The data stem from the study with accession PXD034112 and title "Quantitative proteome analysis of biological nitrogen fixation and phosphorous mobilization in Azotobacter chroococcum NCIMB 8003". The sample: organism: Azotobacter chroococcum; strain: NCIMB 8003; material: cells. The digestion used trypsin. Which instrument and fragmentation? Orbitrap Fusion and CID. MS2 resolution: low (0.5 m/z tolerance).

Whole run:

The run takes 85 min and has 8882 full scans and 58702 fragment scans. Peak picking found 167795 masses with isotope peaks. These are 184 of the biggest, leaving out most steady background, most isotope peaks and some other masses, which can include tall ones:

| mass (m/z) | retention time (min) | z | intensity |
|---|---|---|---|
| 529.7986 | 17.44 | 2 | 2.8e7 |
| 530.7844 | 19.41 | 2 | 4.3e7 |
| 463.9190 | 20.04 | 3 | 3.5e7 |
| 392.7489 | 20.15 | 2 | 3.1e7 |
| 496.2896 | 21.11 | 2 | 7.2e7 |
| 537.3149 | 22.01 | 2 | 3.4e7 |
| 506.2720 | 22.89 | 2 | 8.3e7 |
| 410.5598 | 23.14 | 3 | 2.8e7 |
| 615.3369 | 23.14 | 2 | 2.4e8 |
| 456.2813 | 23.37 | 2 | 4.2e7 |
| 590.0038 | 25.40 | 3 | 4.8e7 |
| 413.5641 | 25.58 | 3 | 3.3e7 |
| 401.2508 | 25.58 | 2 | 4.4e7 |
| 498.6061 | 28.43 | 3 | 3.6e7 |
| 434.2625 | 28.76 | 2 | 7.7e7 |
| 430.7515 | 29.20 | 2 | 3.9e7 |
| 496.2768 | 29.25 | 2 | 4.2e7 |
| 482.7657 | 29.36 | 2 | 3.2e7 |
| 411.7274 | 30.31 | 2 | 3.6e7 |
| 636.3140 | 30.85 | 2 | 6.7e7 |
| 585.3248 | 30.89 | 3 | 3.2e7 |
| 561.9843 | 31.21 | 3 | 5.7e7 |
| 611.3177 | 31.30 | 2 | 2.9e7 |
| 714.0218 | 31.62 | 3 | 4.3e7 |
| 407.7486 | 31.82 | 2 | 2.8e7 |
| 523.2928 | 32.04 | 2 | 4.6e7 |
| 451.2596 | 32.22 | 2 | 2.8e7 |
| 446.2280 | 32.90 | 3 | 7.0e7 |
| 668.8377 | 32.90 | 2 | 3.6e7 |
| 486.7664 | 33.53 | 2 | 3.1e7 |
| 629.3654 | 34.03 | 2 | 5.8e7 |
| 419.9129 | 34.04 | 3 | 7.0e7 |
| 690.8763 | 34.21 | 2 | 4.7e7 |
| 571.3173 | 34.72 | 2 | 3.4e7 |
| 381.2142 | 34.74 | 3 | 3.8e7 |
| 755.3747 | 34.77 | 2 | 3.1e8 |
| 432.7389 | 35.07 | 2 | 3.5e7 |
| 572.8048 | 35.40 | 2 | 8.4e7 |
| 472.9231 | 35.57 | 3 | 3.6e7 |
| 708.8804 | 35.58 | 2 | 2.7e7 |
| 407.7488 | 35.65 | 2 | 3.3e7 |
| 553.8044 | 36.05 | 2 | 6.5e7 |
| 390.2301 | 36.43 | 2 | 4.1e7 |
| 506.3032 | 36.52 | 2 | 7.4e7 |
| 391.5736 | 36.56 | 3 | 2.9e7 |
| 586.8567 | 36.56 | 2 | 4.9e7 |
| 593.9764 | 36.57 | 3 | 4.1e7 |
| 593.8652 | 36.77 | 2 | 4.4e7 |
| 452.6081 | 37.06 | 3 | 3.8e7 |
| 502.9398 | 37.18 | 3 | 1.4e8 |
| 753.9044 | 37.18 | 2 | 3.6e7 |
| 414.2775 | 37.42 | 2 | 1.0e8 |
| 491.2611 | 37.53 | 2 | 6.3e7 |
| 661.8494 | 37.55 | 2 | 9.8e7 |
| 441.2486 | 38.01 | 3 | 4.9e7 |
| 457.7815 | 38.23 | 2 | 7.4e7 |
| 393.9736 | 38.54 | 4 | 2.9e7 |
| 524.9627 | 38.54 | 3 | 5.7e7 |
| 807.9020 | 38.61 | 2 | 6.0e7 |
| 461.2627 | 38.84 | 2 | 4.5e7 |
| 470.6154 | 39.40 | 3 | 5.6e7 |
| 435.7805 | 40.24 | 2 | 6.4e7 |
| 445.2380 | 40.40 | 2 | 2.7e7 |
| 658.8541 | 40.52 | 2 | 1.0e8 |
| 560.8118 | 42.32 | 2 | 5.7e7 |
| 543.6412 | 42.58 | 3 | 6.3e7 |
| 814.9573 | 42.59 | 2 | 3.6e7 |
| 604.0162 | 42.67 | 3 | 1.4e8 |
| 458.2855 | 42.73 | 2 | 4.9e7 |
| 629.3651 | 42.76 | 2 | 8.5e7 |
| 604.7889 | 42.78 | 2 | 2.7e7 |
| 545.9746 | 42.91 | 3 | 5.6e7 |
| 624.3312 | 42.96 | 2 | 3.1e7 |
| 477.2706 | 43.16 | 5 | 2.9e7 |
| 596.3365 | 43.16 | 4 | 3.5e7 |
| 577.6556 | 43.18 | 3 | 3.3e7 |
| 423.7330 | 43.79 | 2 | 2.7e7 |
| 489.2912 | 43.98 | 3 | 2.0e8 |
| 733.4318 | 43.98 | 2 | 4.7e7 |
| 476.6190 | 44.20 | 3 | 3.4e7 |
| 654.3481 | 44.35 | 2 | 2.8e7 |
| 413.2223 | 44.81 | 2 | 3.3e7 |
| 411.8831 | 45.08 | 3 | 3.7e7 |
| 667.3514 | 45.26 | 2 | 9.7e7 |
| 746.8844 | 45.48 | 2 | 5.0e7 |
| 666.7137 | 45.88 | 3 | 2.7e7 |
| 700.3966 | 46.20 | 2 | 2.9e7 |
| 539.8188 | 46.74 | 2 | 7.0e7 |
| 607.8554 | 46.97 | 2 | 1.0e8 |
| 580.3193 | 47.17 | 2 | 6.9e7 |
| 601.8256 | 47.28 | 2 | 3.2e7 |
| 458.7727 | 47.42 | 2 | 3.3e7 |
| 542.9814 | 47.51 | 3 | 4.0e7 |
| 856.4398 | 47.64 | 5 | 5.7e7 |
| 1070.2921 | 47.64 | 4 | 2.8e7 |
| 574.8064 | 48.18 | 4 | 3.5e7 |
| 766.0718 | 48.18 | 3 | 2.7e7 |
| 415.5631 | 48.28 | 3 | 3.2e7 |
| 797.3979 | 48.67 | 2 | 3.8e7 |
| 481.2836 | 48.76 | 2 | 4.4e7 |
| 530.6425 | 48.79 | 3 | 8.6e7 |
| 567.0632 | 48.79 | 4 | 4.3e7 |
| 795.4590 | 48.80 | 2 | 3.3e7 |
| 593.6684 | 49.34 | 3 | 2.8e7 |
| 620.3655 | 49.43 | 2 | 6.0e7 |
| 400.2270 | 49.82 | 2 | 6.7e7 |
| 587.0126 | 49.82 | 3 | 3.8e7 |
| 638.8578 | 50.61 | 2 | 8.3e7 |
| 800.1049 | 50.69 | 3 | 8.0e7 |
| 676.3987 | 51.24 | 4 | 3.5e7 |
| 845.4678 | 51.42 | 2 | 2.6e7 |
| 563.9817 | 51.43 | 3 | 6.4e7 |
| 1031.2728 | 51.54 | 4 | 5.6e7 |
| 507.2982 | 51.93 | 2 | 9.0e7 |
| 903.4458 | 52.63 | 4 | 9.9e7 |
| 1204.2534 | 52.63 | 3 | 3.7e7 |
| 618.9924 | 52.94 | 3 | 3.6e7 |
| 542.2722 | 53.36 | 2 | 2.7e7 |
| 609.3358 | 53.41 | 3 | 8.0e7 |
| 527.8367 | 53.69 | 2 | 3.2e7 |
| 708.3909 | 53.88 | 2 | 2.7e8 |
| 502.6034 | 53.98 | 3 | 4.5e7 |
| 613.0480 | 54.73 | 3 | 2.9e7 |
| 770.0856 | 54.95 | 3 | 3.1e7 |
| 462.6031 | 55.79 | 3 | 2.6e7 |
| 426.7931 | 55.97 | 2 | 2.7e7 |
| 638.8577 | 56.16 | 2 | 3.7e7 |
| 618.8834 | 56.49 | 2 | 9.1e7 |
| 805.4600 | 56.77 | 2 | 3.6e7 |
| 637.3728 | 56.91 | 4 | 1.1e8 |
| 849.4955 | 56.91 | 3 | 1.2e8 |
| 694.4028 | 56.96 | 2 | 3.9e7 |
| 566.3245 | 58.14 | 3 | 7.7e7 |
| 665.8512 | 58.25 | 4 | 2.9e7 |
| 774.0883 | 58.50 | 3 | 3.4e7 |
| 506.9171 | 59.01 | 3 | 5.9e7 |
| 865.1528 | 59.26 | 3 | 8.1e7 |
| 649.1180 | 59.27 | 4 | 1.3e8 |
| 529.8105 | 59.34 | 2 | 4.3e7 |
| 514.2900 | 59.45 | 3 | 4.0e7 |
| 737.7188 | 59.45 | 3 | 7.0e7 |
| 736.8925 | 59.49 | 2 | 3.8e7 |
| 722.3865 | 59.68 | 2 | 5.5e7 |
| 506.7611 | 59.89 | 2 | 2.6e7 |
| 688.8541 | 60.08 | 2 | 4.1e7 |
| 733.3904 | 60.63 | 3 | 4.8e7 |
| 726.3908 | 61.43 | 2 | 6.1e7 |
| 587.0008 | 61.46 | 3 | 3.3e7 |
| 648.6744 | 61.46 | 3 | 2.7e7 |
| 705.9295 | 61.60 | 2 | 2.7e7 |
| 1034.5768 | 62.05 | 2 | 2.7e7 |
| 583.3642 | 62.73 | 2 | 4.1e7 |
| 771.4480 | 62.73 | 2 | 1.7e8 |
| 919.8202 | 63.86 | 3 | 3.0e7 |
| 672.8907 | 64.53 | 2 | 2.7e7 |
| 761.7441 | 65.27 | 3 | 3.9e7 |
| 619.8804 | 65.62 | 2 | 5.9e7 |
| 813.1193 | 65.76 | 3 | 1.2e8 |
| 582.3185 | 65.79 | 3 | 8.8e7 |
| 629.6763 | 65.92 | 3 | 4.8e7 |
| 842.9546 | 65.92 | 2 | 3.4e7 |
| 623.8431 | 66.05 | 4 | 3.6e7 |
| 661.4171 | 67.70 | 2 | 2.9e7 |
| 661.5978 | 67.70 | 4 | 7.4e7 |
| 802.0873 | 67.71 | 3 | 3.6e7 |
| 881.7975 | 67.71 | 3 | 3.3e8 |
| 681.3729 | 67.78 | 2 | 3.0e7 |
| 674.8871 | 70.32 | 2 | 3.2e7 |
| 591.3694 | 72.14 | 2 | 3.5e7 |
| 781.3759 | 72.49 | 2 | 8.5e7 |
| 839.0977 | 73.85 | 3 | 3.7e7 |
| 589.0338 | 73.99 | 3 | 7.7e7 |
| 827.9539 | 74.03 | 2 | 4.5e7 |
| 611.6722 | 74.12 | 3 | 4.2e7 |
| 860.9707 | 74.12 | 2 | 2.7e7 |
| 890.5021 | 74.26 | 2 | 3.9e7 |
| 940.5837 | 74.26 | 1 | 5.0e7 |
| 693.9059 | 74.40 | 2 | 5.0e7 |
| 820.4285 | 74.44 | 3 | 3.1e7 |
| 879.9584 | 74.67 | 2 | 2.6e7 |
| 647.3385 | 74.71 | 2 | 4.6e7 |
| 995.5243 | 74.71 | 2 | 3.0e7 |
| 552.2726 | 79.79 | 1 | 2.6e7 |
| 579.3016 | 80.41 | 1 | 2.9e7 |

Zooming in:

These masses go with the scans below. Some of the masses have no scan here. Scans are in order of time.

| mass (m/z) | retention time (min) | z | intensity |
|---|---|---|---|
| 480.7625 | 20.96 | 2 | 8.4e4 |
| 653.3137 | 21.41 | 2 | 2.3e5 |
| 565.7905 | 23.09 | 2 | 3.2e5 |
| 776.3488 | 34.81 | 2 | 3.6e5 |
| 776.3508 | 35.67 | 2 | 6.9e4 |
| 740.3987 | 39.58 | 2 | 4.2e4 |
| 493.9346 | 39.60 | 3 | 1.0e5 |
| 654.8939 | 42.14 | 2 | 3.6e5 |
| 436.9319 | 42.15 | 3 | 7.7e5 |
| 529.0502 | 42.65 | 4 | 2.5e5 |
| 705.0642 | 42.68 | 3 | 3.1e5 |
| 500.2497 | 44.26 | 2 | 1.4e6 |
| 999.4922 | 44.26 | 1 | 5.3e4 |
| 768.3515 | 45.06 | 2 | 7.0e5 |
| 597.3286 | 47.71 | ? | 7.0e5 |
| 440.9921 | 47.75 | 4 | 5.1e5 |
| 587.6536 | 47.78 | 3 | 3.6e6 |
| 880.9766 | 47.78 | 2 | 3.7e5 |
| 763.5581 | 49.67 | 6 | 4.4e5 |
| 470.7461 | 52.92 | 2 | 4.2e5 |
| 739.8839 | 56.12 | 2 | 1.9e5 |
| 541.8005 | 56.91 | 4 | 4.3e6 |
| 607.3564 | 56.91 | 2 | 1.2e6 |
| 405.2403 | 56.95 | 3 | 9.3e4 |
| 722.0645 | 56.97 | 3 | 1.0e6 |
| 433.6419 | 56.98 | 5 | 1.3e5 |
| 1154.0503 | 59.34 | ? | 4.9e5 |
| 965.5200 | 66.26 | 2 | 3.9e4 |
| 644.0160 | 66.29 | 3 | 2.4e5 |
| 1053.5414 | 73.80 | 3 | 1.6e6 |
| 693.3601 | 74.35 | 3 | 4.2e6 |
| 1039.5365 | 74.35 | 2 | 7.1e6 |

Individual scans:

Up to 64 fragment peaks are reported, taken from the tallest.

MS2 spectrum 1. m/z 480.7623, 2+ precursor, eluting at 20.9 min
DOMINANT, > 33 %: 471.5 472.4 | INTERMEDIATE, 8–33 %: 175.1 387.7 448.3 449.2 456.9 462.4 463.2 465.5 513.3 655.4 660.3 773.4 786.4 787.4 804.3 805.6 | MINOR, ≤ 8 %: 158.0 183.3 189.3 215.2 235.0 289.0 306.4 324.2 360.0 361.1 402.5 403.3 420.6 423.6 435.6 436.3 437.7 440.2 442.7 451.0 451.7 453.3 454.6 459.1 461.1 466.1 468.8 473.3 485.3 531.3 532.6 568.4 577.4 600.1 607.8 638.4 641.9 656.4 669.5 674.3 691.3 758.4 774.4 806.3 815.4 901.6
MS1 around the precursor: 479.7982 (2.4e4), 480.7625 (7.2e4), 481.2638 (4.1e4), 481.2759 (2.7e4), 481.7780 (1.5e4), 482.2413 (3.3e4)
Assignments: 175.1 (y1), 448.3 (y4), 449.2 (y4 isotope), 471.5 (p-H2O^2+), 485.3 (a4), 513.3 (b4), 577.4 (y5), 638.4 (b6-NH3), 655.4 (b6), 656.4 (b6 isotope), 674.3 (y6-NH3), 691.3 (y6), 758.4 (a7), 786.4 (b7), 804.3 (y7)
First choice: RLNEAAMR (confidence 0.90)

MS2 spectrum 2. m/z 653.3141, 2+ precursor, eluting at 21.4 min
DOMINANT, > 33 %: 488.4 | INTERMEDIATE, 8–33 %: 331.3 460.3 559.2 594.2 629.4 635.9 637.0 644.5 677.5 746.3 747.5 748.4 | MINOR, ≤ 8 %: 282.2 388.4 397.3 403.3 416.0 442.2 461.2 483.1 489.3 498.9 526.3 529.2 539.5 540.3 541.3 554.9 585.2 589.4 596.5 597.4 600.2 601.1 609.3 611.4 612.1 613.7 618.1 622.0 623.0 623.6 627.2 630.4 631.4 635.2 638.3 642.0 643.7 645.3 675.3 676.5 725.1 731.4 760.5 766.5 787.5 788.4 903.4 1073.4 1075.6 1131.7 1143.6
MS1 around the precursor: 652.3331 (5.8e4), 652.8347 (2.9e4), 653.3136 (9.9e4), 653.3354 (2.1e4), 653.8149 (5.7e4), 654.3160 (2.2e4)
Assignments: 331.3 (y2 or b3), 388.4 (b4), 442.2 (y3-H2O), 460.3 (y3), 488.4 (y8^2+), 644.5 (p-H2O^2+), 731.4 (b7), 1131.7 (b10)
First choice: SQDGLTEDERR (confidence 0.70) or none of these (confidence 0.30)

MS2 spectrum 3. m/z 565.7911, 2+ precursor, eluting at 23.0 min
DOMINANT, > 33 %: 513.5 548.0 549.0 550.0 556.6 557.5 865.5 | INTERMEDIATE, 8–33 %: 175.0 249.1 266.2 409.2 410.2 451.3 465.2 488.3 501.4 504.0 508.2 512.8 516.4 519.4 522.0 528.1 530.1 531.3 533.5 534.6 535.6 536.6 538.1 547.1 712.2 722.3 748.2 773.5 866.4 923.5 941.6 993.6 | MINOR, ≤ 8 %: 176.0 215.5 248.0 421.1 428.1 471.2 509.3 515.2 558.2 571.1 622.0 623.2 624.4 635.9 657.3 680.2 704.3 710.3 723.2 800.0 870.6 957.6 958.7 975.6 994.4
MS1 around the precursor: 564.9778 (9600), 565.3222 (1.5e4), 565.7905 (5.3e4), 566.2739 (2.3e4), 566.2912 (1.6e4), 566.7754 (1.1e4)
Assignments: 248.0 (b2-H2O), 249.1 (b2-NH3), 266.2 (b2), 409.2 (y3), 451.3 (b4), 508.2 (y4), 556.6 (p-H2O^2+), 704.3 (b7-H2O), 722.3 (b7), 865.5 (y8), 866.4 (y8 isotope), 975.6 (y9-H2O), 993.6 (y9)
First choice: HQANTAVFDK (confidence 0.70) or none of these (confidence 0.30)

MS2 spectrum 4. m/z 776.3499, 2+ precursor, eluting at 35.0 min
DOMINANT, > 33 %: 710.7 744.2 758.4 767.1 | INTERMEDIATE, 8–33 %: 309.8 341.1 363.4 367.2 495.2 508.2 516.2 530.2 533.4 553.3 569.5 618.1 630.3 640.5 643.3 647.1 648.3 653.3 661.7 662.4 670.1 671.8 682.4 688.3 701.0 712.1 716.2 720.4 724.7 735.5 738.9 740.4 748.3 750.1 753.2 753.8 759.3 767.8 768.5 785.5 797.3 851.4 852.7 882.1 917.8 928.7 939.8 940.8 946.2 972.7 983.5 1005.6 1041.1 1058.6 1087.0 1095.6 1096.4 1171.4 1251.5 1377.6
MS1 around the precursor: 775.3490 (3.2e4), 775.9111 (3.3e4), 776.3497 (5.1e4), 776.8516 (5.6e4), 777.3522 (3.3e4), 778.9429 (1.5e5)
Assignments: 341.1 (b4-NH3), 363.4 (y3), 533.4 (y5), 740.4 (b8-H2O), 758.4 (b8), 759.3 (b8 isotope), 767.1 (p-H2O^2+), 851.4 (y8), 1058.6 (b11-H2O), 1095.6 (y10), 1251.5 (y12), 1377.6 (b14)
First choice: DNAGVDEGM[+15.9949]NGLSTR (confidence 0.99)

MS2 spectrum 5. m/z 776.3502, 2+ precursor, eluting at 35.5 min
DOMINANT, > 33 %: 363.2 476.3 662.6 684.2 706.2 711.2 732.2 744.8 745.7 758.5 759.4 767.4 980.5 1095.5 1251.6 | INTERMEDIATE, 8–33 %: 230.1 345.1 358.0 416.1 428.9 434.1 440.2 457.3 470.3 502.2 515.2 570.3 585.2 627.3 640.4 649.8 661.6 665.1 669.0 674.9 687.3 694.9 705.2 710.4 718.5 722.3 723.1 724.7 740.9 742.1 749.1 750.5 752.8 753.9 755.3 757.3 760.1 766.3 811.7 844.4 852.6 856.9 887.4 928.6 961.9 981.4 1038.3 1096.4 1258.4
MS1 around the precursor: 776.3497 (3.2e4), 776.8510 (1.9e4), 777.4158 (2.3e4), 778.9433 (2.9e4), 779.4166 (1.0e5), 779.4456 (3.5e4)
Same precursor as scan 4. Recurring here: scan 4's y3, y10 and y12.
Assignments: 230.1 (b2), 358.0 (b4), 363.2 (y3), 440.2 (b5-NH3), 457.3 (b5), 476.3 (y4), 767.4 (p-H2O^2+), 887.4 (b9-H2O), 980.5 (y9), 981.4 (y9 isotope), 1095.5 (y10), 1096.4 (y10 isotope), 1251.6 (y12)
First choice: DNAGVDEGM[+15.9949]NGLSTR (confidence 0.99)

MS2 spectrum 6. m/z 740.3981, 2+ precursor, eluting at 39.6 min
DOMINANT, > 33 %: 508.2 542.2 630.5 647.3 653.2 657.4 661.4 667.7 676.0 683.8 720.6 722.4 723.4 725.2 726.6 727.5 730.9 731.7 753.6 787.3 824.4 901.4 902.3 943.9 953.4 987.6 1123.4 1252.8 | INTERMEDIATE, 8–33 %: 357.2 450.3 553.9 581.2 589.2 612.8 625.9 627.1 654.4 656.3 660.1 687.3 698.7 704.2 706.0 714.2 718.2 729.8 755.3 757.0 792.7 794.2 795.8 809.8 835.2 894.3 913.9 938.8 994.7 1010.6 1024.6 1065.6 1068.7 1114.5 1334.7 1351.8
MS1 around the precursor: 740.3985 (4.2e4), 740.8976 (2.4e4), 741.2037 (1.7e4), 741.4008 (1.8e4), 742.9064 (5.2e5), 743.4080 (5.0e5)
Assignments: 357.2 (b3), 450.3 (b9^2+), 581.2 (y5), 656.3 (b6), 727.5 (b7), 731.7 (p-H2O^2+), 753.6 (y7), 824.4 (y8), 953.4 (y9), 1024.6 (y10), 1123.4 (y11), 1252.8 (y12), 1334.7 (y13-NH3), 1351.8 (y13)
First choice: KVEVAEAGDSSFIK (confidence 0.99)

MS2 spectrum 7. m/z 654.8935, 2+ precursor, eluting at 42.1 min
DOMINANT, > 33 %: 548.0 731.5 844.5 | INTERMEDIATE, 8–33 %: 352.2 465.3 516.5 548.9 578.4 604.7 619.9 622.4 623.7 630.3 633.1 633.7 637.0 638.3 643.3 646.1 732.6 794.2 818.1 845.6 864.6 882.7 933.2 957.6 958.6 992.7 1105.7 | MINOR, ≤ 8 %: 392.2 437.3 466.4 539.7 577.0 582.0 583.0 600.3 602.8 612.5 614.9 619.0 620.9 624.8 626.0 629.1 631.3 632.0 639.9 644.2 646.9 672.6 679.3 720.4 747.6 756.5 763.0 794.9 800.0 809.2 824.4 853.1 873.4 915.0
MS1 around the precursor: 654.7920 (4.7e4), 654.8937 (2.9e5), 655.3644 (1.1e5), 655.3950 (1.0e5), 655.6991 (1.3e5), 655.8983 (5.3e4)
Assignments: 352.2 (b3), 437.3 (a4), 465.3 (b4), 466.4 (b4 isotope), 516.5 (y5), 548.0 (y10^2+), 578.4 (b5), 630.3 (y6), 631.3 (y6 isotope), 646.1 (p-H2O^2+), 731.5 (y7), 732.6 (y7 isotope), 844.5 (y8), 845.6 (y8 isotope), 864.6 (b8), 957.6 (y9), 958.6 (y9 isotope), 992.7 (b9), 1105.7 (b10)
First choice: TLHLITNAQIGK (confidence 0.99)

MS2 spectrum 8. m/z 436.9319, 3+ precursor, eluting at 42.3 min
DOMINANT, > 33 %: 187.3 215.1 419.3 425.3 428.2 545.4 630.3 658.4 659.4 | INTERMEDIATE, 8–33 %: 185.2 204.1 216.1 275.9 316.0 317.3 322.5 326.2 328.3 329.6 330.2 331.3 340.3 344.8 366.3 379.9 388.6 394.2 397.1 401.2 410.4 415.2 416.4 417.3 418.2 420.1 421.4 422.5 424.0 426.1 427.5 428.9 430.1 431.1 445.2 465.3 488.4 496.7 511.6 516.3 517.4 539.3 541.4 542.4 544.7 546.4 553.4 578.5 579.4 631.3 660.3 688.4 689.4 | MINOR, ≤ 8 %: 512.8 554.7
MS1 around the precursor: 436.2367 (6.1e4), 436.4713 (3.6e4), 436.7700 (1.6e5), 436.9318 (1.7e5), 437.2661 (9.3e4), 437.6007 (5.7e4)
The same neutral mass as scan 7, at another charge and at about the same time. Recurring here: that scan's b4, y5 and y6.
Assignments: 187.3 (a2), 204.1 (y2), 215.1 (b2), 316.0 (y6^2+), 317.3 (y3), 340.3 (b6^2+), 366.3 (y7^2+), 428.2 (y4-NH3), 445.2 (y4), 465.3 (b4), 516.3 (y5), 517.4 (y5 isotope), 553.4 (b10^2+), 630.3 (y6), 631.3 (y6 isotope)
First choice: TLHLITNAQIGK (confidence 0.99)

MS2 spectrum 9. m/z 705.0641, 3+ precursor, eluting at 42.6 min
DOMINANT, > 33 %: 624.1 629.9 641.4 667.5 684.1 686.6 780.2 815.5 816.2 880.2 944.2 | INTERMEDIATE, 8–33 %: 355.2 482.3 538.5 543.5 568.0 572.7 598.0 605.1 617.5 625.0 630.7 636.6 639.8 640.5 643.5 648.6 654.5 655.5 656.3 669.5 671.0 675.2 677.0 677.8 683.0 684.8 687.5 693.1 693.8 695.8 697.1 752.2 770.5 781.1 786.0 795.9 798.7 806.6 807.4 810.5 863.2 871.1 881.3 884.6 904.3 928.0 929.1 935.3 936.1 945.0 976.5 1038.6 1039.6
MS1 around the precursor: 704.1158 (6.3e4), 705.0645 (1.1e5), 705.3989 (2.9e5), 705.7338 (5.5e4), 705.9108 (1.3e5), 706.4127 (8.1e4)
Assignments: 355.2 (b3), 538.5 (b10^2+), 598.0 (y11^2+), 629.9 (y18^3+), 643.5 (b12^2+), 654.5 (y12^2+), 667.5 (y19^3+), 780.2 (y15^2+), 786.0 (b15^2+), 806.6 (b8 or y16-H2O^2+), 815.5 (y16^2+), 880.2 (y17^2+), 944.2 (y18^2+), 1038.6 (y10), 1039.6 (y10 isotope)
First choice: LLQEAGGHLRPIGEVAPAER (confidence 0.99)

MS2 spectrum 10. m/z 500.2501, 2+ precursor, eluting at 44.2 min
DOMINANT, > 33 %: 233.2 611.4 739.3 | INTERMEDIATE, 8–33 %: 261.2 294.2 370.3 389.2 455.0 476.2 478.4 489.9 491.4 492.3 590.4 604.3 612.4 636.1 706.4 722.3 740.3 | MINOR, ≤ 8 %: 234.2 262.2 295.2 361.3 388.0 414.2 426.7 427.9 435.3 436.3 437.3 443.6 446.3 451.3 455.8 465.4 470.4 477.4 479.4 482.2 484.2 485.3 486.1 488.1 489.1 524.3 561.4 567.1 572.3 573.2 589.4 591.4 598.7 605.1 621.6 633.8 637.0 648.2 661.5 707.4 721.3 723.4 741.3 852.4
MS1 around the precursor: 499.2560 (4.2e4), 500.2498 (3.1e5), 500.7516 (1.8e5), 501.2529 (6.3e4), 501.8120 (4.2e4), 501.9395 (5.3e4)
Assignments: 233.2 (a2), 261.2 (b2), 294.2 (y2), 370.3 (y6^2+), 389.2 (b3), 476.2 (b4), 491.4 (p-H2O^2+), 524.3 (y4), 611.4 (y5), 612.4 (y5 isotope), 706.4 (b6), 707.4 (b6 isotope), 721.3 (y6-H2O), 722.3 (y6-NH3), 723.4 (y6-NH3 isotope), 739.3 (y6), 740.3 (y6 isotope), 852.4 (y7)
First choice: FLQSDDFK (confidence 0.99)

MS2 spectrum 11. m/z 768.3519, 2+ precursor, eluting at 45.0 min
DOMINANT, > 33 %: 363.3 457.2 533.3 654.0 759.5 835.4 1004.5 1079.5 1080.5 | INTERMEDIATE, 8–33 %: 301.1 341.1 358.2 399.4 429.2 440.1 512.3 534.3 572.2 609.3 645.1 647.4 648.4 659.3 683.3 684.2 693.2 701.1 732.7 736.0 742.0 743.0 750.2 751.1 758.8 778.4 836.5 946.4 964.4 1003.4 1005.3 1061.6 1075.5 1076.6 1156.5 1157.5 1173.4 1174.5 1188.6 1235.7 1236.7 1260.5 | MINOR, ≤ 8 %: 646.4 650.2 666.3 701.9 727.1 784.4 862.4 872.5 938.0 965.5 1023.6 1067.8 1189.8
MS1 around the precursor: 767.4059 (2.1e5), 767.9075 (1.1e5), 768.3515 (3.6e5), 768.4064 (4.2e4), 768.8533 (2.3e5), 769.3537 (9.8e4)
Against scan 4, the neutral mass is about 16.00 Da lighter. The peaks in common include scan 4's y3 and y5. Moved by the same mass: scan 4's y8 to 835.4, y10 to 1079.5, y12 to 1235.7.
Assignments: 301.1 (b3), 341.1 (b4-NH3), 358.2 (b4), 363.3 (y3), 429.2 (a5), 440.1 (b5-NH3), 457.2 (b5), 533.3 (y5), 534.3 (y5 isotope), 572.2 (b6), 647.4 (y6), 648.4 (y6 isotope), 654.0 (y13^2+), 683.3 (b7-H2O), 684.2 (b7-NH3), 759.5 (p-H2O^2+), 778.4 (y7), 835.4 (y8), 836.5 (y8 isotope), 872.5 (b9-NH3), 946.4 (y9-H2O), 964.4 (y9), 965.5 (y9 isotope), 1003.4 (b10), 1079.5 (y10), 1080.5 (y10 isotope), 1156.5 (b12-NH3), 1157.5 (b12-NH3 isotope), 1173.4 (b12), 1174.5 (b12 isotope), 1235.7 (y12), 1236.7 (y12 isotope), 1260.5 (b13)
First choice: DNAGVDEGMNGLSTR (confidence 0.99)

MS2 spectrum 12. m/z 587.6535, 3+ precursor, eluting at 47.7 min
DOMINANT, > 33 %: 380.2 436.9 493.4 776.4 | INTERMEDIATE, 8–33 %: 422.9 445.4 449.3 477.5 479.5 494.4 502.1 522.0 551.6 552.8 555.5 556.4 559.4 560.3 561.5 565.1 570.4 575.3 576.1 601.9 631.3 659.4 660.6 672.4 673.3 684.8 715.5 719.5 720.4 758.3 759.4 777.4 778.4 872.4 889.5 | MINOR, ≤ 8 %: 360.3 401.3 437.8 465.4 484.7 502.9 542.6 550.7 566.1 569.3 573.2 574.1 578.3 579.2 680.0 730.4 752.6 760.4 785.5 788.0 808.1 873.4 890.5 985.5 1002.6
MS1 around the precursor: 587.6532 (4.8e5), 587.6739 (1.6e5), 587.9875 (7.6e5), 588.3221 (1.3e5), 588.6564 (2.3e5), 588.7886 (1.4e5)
Assignments: 360.3 (y6^2+), 380.2 (b7^2+), 401.3 (y3), 436.9 (b8^2+), 445.4 (y8^2+), 493.4 (b9^2+), 502.1 (y9^2+ or y13^3+), 522.0 (b10^2+), 559.4 (y5), 601.9 (b11^2+), 631.3 (b6), 719.5 (y6), 720.4 (y6 isotope), 752.6 (y13^2+), 759.4 (b7), 760.4 (b7 isotope), 776.4 (y7), 777.4 (y7 isotope), 788.0 (y14^2+), 872.4 (b8), 873.4 (b8 isotope), 889.5 (y8), 890.5 (y8 isotope), 985.5 (b9), 1002.6 (y9)
First choice: DAAHHVQLLGC[+57.0215]GTILR (confidence 0.99)

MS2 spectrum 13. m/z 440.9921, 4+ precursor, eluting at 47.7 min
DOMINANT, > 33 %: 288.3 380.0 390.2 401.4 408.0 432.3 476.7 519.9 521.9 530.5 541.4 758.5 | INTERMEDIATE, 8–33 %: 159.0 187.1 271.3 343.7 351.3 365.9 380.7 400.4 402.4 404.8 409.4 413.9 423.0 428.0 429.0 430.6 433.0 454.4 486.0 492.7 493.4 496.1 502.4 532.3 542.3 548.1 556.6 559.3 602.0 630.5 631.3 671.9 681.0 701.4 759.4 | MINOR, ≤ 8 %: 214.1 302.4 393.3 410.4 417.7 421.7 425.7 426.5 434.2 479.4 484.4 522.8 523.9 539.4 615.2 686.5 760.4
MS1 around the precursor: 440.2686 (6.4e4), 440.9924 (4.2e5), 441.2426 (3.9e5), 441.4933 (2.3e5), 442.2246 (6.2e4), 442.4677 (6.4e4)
The same neutral mass as scan 12, at another charge and at about the same time. The peaks in common include scan 12's b10^2+, b11^2+, y3 and y5.
Assignments: 187.1 (b2), 288.3 (y2), 401.4 (y3), 402.4 (y3 isotope), 502.4 (y4), 521.9 (b10^2+), 532.3 (b5), 559.3 (y5), 602.0 (b11^2+), 630.5 (b12^2+), 681.0 (b13^2+), 701.4 (y6-H2O)
First choice: DAAHHVQLLGC[+57.0215]GTILR (confidence 0.99)

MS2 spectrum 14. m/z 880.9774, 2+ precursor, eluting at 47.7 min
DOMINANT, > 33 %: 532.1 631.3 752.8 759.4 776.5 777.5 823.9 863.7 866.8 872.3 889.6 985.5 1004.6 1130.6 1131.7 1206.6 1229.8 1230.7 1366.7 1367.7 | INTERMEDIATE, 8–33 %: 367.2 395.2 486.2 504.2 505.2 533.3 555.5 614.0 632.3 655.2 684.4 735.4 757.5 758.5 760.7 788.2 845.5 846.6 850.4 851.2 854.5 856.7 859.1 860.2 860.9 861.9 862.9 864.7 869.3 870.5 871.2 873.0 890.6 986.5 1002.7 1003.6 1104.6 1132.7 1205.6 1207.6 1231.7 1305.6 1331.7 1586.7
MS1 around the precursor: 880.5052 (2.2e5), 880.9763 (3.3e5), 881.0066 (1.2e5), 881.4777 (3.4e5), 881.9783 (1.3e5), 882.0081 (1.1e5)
Same neutral mass as scan 12, at another charge and at about the same time. Shared peaks include scan 12's b6, b7, b9, y7, y8, y9, y13^2+ and y14^2+.
Assignments: 367.2 (a4), 395.2 (b4), 504.2 (a5), 532.1 (b5), 533.3 (b5 isotope), 631.3 (b6), 632.3 (b6 isotope), 752.8 (y13^2+), 758.5 (y7-H2O), 759.4 (b7), 776.5 (y7), 777.5 (y7 isotope), 788.2 (y14^2+), 823.9 (y15^2+), 854.5 (b8-H2O), 872.3 (p-H2O^2+), 889.6 (y8), 890.6 (y8 isotope), 985.5 (b9), 986.5 (b9 isotope), 1002.7 (y9), 1130.6 (y10), 1229.8 (y11), 1366.7 (y12), 1367.7 (y12 isotope), 1586.7 (b15)
First choice: DAAHHVQLLGC[+57.0215]GTILR (confidence 0.99)

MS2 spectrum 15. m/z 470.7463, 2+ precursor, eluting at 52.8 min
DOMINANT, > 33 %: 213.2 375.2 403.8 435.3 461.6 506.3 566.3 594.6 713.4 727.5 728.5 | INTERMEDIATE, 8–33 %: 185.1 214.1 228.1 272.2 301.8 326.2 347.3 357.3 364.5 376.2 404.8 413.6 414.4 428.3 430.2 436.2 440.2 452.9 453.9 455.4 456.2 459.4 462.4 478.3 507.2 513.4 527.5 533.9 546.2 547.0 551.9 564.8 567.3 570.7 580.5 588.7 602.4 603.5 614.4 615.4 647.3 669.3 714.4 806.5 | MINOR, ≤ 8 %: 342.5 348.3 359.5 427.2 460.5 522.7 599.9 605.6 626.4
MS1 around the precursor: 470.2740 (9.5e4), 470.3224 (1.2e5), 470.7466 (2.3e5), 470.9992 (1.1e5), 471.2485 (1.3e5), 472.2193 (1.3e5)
Assignments: 228.1 (b3), 272.2 (y2), 357.3 (y5^2+ or b4-H2O), 375.2 (b4), 435.3 (y3), 436.2 (y3 isotope), 461.6 (p-H2O^2+), 506.3 (b5), 507.2 (b5 isotope), 566.3 (y4), 567.3 (y4 isotope), 669.3 (b6), 713.4 (y5), 714.4 (y5 isotope)
First choice: GGIFMYPR (confidence 0.75) or GGLFMYPR (confidence 0.20)

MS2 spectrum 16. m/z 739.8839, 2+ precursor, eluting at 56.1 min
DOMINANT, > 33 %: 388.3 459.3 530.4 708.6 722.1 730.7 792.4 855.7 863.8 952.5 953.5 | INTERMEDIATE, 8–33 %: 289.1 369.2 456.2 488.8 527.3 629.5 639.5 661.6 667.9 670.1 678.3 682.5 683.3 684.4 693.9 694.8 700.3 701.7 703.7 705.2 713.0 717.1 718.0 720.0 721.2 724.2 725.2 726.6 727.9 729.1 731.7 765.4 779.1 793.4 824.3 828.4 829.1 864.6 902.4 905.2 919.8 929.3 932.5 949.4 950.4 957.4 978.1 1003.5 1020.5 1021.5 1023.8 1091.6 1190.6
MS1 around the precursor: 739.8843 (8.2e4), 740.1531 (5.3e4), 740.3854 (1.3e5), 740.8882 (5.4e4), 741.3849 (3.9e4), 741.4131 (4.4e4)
Assignments: 289.1 (y2), 388.3 (y3), 459.3 (y4), 527.3 (b5), 530.4 (y5), 629.5 (y6), 730.7 (p-H2O^2+), 792.4 (y7), 793.4 (y7 isotope), 949.4 (b8), 952.5 (y8), 953.5 (y8 isotope), 1003.5 (b9-NH3), 1020.5 (b9), 1021.5 (b9 isotope), 1091.6 (b10), 1190.6 (b11)
First choice: GIENLC[+57.0215]YVAAVNR (confidence 0.99)

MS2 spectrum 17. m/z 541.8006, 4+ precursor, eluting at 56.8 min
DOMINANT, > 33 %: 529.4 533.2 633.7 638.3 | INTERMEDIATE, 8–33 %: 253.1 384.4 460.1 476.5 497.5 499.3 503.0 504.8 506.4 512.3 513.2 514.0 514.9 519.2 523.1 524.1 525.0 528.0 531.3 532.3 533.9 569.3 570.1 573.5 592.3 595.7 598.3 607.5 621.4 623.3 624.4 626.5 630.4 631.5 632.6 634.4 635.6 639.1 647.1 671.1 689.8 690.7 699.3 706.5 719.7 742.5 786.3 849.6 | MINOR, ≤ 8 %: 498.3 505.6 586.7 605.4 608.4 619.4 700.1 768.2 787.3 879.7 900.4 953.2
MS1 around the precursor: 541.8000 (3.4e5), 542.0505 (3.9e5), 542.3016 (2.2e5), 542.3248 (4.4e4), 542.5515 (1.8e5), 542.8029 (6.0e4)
Assignments: 253.1 (b2), 476.5 (y9^2+), 531.3 (y5), 532.3 (y5 isotope), 569.3 (y11^2+), 598.3 (b12-H2O^2+ or b18^3+), 605.4 (b7-H2O), 607.5 (b12^2+), 619.4 (y18^3+), 623.3 (b7), 630.4 (y6), 631.5 (y6 isotope), 633.7 (y12^2+), 638.3 (y19^3+), 689.8 (y13^2+), 699.3 (b14^2+), 786.3 (b8), 787.3 (b8 isotope), 953.2 (b19^2+)
First choice: DHGANGAYIKGEIAHVSALLK (confidence 0.99)

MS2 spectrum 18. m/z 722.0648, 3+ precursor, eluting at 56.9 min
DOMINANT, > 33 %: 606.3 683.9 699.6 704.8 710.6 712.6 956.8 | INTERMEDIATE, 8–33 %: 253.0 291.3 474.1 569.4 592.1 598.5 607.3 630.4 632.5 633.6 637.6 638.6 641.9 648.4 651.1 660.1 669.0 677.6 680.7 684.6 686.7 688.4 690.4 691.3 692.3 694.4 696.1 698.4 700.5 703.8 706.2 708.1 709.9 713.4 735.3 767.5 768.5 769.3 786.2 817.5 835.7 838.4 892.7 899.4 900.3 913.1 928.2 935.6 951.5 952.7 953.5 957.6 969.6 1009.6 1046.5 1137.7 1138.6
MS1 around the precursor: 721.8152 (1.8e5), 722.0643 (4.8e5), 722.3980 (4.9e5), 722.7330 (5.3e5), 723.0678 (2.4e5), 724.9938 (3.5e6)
Same neutral mass as scan 17, in a different charge state and at about the same time. Recurring here: scan 17's b2, b8, b14^2+, y6, y11^2+ and y12^2+.
Assignments: 253.0 (b2), 569.4 (y11^2+), 630.4 (y6), 633.6 (y12^2+), 683.9 (y20^3+), 699.6 (b14^2+), 767.5 (y7), 786.2 (b8), 817.5 (b16^2+), 835.7 (y16^2+), 838.4 (y8), 892.7 (y17^2+), 899.4 (b9), 928.2 (y18^2+), 951.5 (y9), 956.8 (y19^2+), 1009.6 (b20^2+), 1137.7 (y11), 1138.6 (y11 isotope)
First choice: DHGANGAYIKGEIAHVSALLK (confidence 0.99)

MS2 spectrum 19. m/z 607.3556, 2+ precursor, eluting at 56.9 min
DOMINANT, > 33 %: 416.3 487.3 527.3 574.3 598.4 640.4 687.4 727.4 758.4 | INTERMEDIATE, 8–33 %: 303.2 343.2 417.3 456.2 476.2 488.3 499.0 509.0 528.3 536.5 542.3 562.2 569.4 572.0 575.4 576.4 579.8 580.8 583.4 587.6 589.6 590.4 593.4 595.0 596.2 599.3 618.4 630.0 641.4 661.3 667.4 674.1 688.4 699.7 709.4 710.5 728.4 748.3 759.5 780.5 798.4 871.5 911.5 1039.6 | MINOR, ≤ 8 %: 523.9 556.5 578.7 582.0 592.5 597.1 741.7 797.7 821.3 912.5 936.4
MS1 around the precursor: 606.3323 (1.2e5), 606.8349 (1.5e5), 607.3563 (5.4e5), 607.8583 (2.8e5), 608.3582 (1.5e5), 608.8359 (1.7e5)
Assignments: 303.2 (y2), 343.2 (b4), 416.3 (y3), 417.3 (y3 isotope), 456.2 (b5), 487.3 (y4), 488.3 (y4 isotope), 527.3 (b6), 528.3 (b6 isotope), 536.5 (y10^2+), 556.5 (y5-H2O), 572.0 (y11^2+), 574.3 (y5), 575.4 (y5 isotope), 598.4 (p-H2O^2+), 640.4 (b7), 641.4 (b7 isotope), 687.4 (y6), 688.4 (y6 isotope), 709.4 (b8-H2O), 710.5 (b8-H2O isotope), 727.4 (b8), 728.4 (b8 isotope), 758.4 (y7), 759.5 (y7 isotope), 780.5 (b9-H2O), 798.4 (b9), 871.5 (y8), 911.5 (b10), 912.5 (b10 isotope), 1039.6 (b11)
First choice: AAAELALSALQR (confidence 0.99)

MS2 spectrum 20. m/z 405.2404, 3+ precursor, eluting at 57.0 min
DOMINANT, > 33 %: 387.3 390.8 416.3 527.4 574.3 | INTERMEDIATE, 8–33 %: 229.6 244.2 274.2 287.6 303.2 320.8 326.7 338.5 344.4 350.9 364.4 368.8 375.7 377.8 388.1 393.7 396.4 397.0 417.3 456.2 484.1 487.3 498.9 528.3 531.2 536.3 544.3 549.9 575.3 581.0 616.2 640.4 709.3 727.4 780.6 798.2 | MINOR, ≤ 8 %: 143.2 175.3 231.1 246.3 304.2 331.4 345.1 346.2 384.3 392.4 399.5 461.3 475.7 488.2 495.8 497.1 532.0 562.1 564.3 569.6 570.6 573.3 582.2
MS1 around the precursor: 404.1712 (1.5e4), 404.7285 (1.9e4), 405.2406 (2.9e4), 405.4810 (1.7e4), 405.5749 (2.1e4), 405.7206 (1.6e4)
Same neutral mass as scan 19, in a different charge state and at about the same time. The peaks in common include that scan's b6, b7, b8, y2, y3, y4, y5 and y10^2+.
Assignments: 143.2 (b2), 175.3 (y1), 244.2 (y4^2+), 303.2 (y2), 320.8 (b7^2+), 344.4 (y6^2+), 364.4 (b8^2+), 390.8 (b9-H2O^2+), 416.3 (y3), 417.3 (y3 isotope), 456.2 (b5), 487.3 (y4), 527.4 (b6), 528.3 (b6 isotope), 536.3 (y10^2+), 574.3 (y5), 575.3 (y5 isotope), 640.4 (b7), 727.4 (b8)
First choice: AAAELALSALQR (confidence 0.99)

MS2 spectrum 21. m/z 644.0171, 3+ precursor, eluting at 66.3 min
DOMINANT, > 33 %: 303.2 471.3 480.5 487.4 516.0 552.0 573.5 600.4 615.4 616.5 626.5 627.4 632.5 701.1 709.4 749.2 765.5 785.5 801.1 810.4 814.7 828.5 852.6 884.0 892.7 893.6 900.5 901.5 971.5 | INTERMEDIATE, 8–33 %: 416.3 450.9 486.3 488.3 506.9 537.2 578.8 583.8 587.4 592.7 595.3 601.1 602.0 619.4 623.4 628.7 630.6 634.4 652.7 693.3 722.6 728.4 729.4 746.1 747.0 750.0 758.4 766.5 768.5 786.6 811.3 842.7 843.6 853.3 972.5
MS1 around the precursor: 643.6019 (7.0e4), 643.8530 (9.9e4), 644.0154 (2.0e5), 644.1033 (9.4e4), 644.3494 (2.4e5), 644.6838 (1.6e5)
Assignments: 303.2 (y3), 416.3 (y4), 450.9 (y9^2+), 480.5 (b8^2+), 486.3 (y10^2+), 487.4 (y5), 516.0 (b9^2+), 552.0 (y11^2+), 573.5 (b10^2+), 602.0 (b11^2+), 615.4 (y6), 616.5 (y6 isotope), 722.6 (b13^2+), 728.4 (y7), 729.4 (b6), 768.5 (y8-NH3), 785.5 (y8), 786.6 (y8 isotope), 810.4 (b7-H2O), 811.3 (b7-H2O isotope), 814.7 (b15^2+), 828.5 (b7), 892.7 (b17^2+), 900.5 (y9), 901.5 (y9 isotope), 971.5 (y10), 972.5 (y10 isotope)
First choice: ESDRIQVMADGLQALGVK (confidence 0.99)

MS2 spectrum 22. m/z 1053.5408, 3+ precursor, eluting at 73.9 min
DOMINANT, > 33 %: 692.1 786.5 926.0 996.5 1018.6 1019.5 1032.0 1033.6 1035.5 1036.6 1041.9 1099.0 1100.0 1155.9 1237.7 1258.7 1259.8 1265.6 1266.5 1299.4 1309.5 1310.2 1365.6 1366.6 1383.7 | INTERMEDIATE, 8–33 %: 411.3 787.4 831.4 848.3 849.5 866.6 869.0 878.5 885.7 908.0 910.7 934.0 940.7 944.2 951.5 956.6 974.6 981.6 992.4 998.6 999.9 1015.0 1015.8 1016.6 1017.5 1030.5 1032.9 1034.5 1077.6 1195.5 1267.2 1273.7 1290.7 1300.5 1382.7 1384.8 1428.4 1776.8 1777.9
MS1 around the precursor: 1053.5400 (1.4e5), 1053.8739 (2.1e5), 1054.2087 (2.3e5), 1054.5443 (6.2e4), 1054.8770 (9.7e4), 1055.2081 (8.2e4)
Assignments: 411.3 (b4-H2O), 692.1 (y13^2+), 786.5 (y7), 787.4 (y7 isotope), 831.4 (b8-H2O), 849.5 (b8), 869.0 (y17-H2O^2+), 878.5 (y17^2+), 885.7 (y8), 1041.9 (y20^2+), 1077.6 (b10), 1099.0 (y21^2+), 1155.9 (y22^2+), 1265.6 (y24^2+), 1309.5 (y25^2+), 1365.6 (y26^2+), 1382.7 (y13), 1776.8 (b17), 1777.9 (b17 isotope)
First choice: LSDILSGYIDPDDDSAVPAEAEVPVDLKSK (confidence 0.90)

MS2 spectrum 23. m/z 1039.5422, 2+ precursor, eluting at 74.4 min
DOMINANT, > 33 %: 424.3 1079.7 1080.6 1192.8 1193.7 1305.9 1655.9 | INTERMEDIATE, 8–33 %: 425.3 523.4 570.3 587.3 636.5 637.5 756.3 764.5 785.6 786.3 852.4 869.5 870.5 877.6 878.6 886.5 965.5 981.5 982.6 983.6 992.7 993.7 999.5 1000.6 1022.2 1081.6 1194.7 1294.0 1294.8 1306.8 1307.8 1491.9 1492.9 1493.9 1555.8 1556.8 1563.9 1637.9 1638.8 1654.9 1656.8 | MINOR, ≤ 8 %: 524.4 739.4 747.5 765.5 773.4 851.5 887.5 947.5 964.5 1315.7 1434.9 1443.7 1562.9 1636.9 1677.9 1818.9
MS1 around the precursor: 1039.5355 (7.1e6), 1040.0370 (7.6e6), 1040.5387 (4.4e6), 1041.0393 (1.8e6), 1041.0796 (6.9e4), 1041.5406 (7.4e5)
Assignments: 424.3 (y3), 425.3 (y3 isotope), 523.4 (y4), 524.4 (y4 isotope), 570.3 (b6-NH3), 587.3 (b6), 636.5 (y5), 637.5 (y5 isotope), 747.5 (y6-NH3), 756.3 (b8-NH3), 764.5 (y6), 765.5 (y6 isotope), 773.4 (b8), 869.5 (b9-NH3), 870.5 (b9-NH3 isotope), 877.6 (y7), 878.6 (y7 isotope), 886.5 (b9), 887.5 (b9 isotope), 981.5 (b10-H2O), 982.6 (b10-NH3 or y18^2+), 992.7 (y8), 993.7 (y8 isotope), 999.5 (b10), 1000.6 (b10 isotope), 1079.7 (y9), 1080.6 (y9 isotope), 1192.8 (y10), 1193.7 (y10 isotope), 1305.9 (y11), 1306.8 (y11 isotope), 1434.9 (y12), 1491.9 (y13), 1555.8 (b15), 1562.9 (y14), 1563.9 (y14 isotope), 1636.9 (b16-H2O), 1637.9 (b16-NH3), 1638.8 (b16-NH3 isotope), 1654.9 (b16)
First choice: NATDNAGELISDLQLVYNK (confidence 0.99)

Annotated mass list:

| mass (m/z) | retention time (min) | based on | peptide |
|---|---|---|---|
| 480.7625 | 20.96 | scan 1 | RLNEAAMR |
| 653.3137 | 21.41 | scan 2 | SQDGLTEDERR (uncertain) |
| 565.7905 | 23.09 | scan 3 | HQANTAVFDK (uncertain) |
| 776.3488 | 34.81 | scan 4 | DNAGVDEGM[+15.9949]NGLSTR |
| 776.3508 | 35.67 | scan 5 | DNAGVDEGM[+15.9949]NGLSTR |
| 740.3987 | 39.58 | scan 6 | KVEVAEAGDSSFIK |
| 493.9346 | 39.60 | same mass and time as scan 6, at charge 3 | KVEVAEAGDSSFIK |
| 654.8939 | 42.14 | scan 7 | TLHLITNAQIGK |
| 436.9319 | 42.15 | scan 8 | TLHLITNAQIGK |
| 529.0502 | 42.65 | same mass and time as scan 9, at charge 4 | LLQEAGGHLRPIGEVAPAER |
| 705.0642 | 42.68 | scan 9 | LLQEAGGHLRPIGEVAPAER |
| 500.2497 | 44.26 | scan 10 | FLQSDDFK |
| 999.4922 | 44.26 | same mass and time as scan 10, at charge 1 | FLQSDDFK |
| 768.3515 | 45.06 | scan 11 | DNAGVDEGMNGLSTR |
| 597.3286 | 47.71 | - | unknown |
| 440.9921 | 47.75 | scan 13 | DAAHHVQLLGC[+57.0215]GTILR |
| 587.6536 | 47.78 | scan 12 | DAAHHVQLLGC[+57.0215]GTILR |
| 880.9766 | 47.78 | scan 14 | DAAHHVQLLGC[+57.0215]GTILR |
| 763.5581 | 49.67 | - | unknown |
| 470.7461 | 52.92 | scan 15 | GGIFMYPR (I or L uncertain) |
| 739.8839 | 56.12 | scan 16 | GIENLC[+57.0215]YVAAVNR |
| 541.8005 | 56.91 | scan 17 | DHGANGAYIKGEIAHVSALLK |
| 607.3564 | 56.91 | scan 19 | AAAELALSALQR |
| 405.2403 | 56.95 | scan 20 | AAAELALSALQR |
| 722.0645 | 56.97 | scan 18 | DHGANGAYIKGEIAHVSALLK |
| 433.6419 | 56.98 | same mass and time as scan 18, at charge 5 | DHGANGAYIKGEIAHVSALLK |
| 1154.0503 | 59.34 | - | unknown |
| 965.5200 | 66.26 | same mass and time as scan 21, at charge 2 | ESDRIQVMADGLQALGVK |
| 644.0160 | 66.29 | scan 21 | ESDRIQVMADGLQALGVK |
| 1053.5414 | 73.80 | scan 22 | LSDILSGYIDPDDDSAVPAEAEVPVDLKSK |
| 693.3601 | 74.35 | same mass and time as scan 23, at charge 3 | NATDNAGELISDLQLVYNK |
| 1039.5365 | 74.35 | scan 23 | NATDNAGELISDLQLVYNK |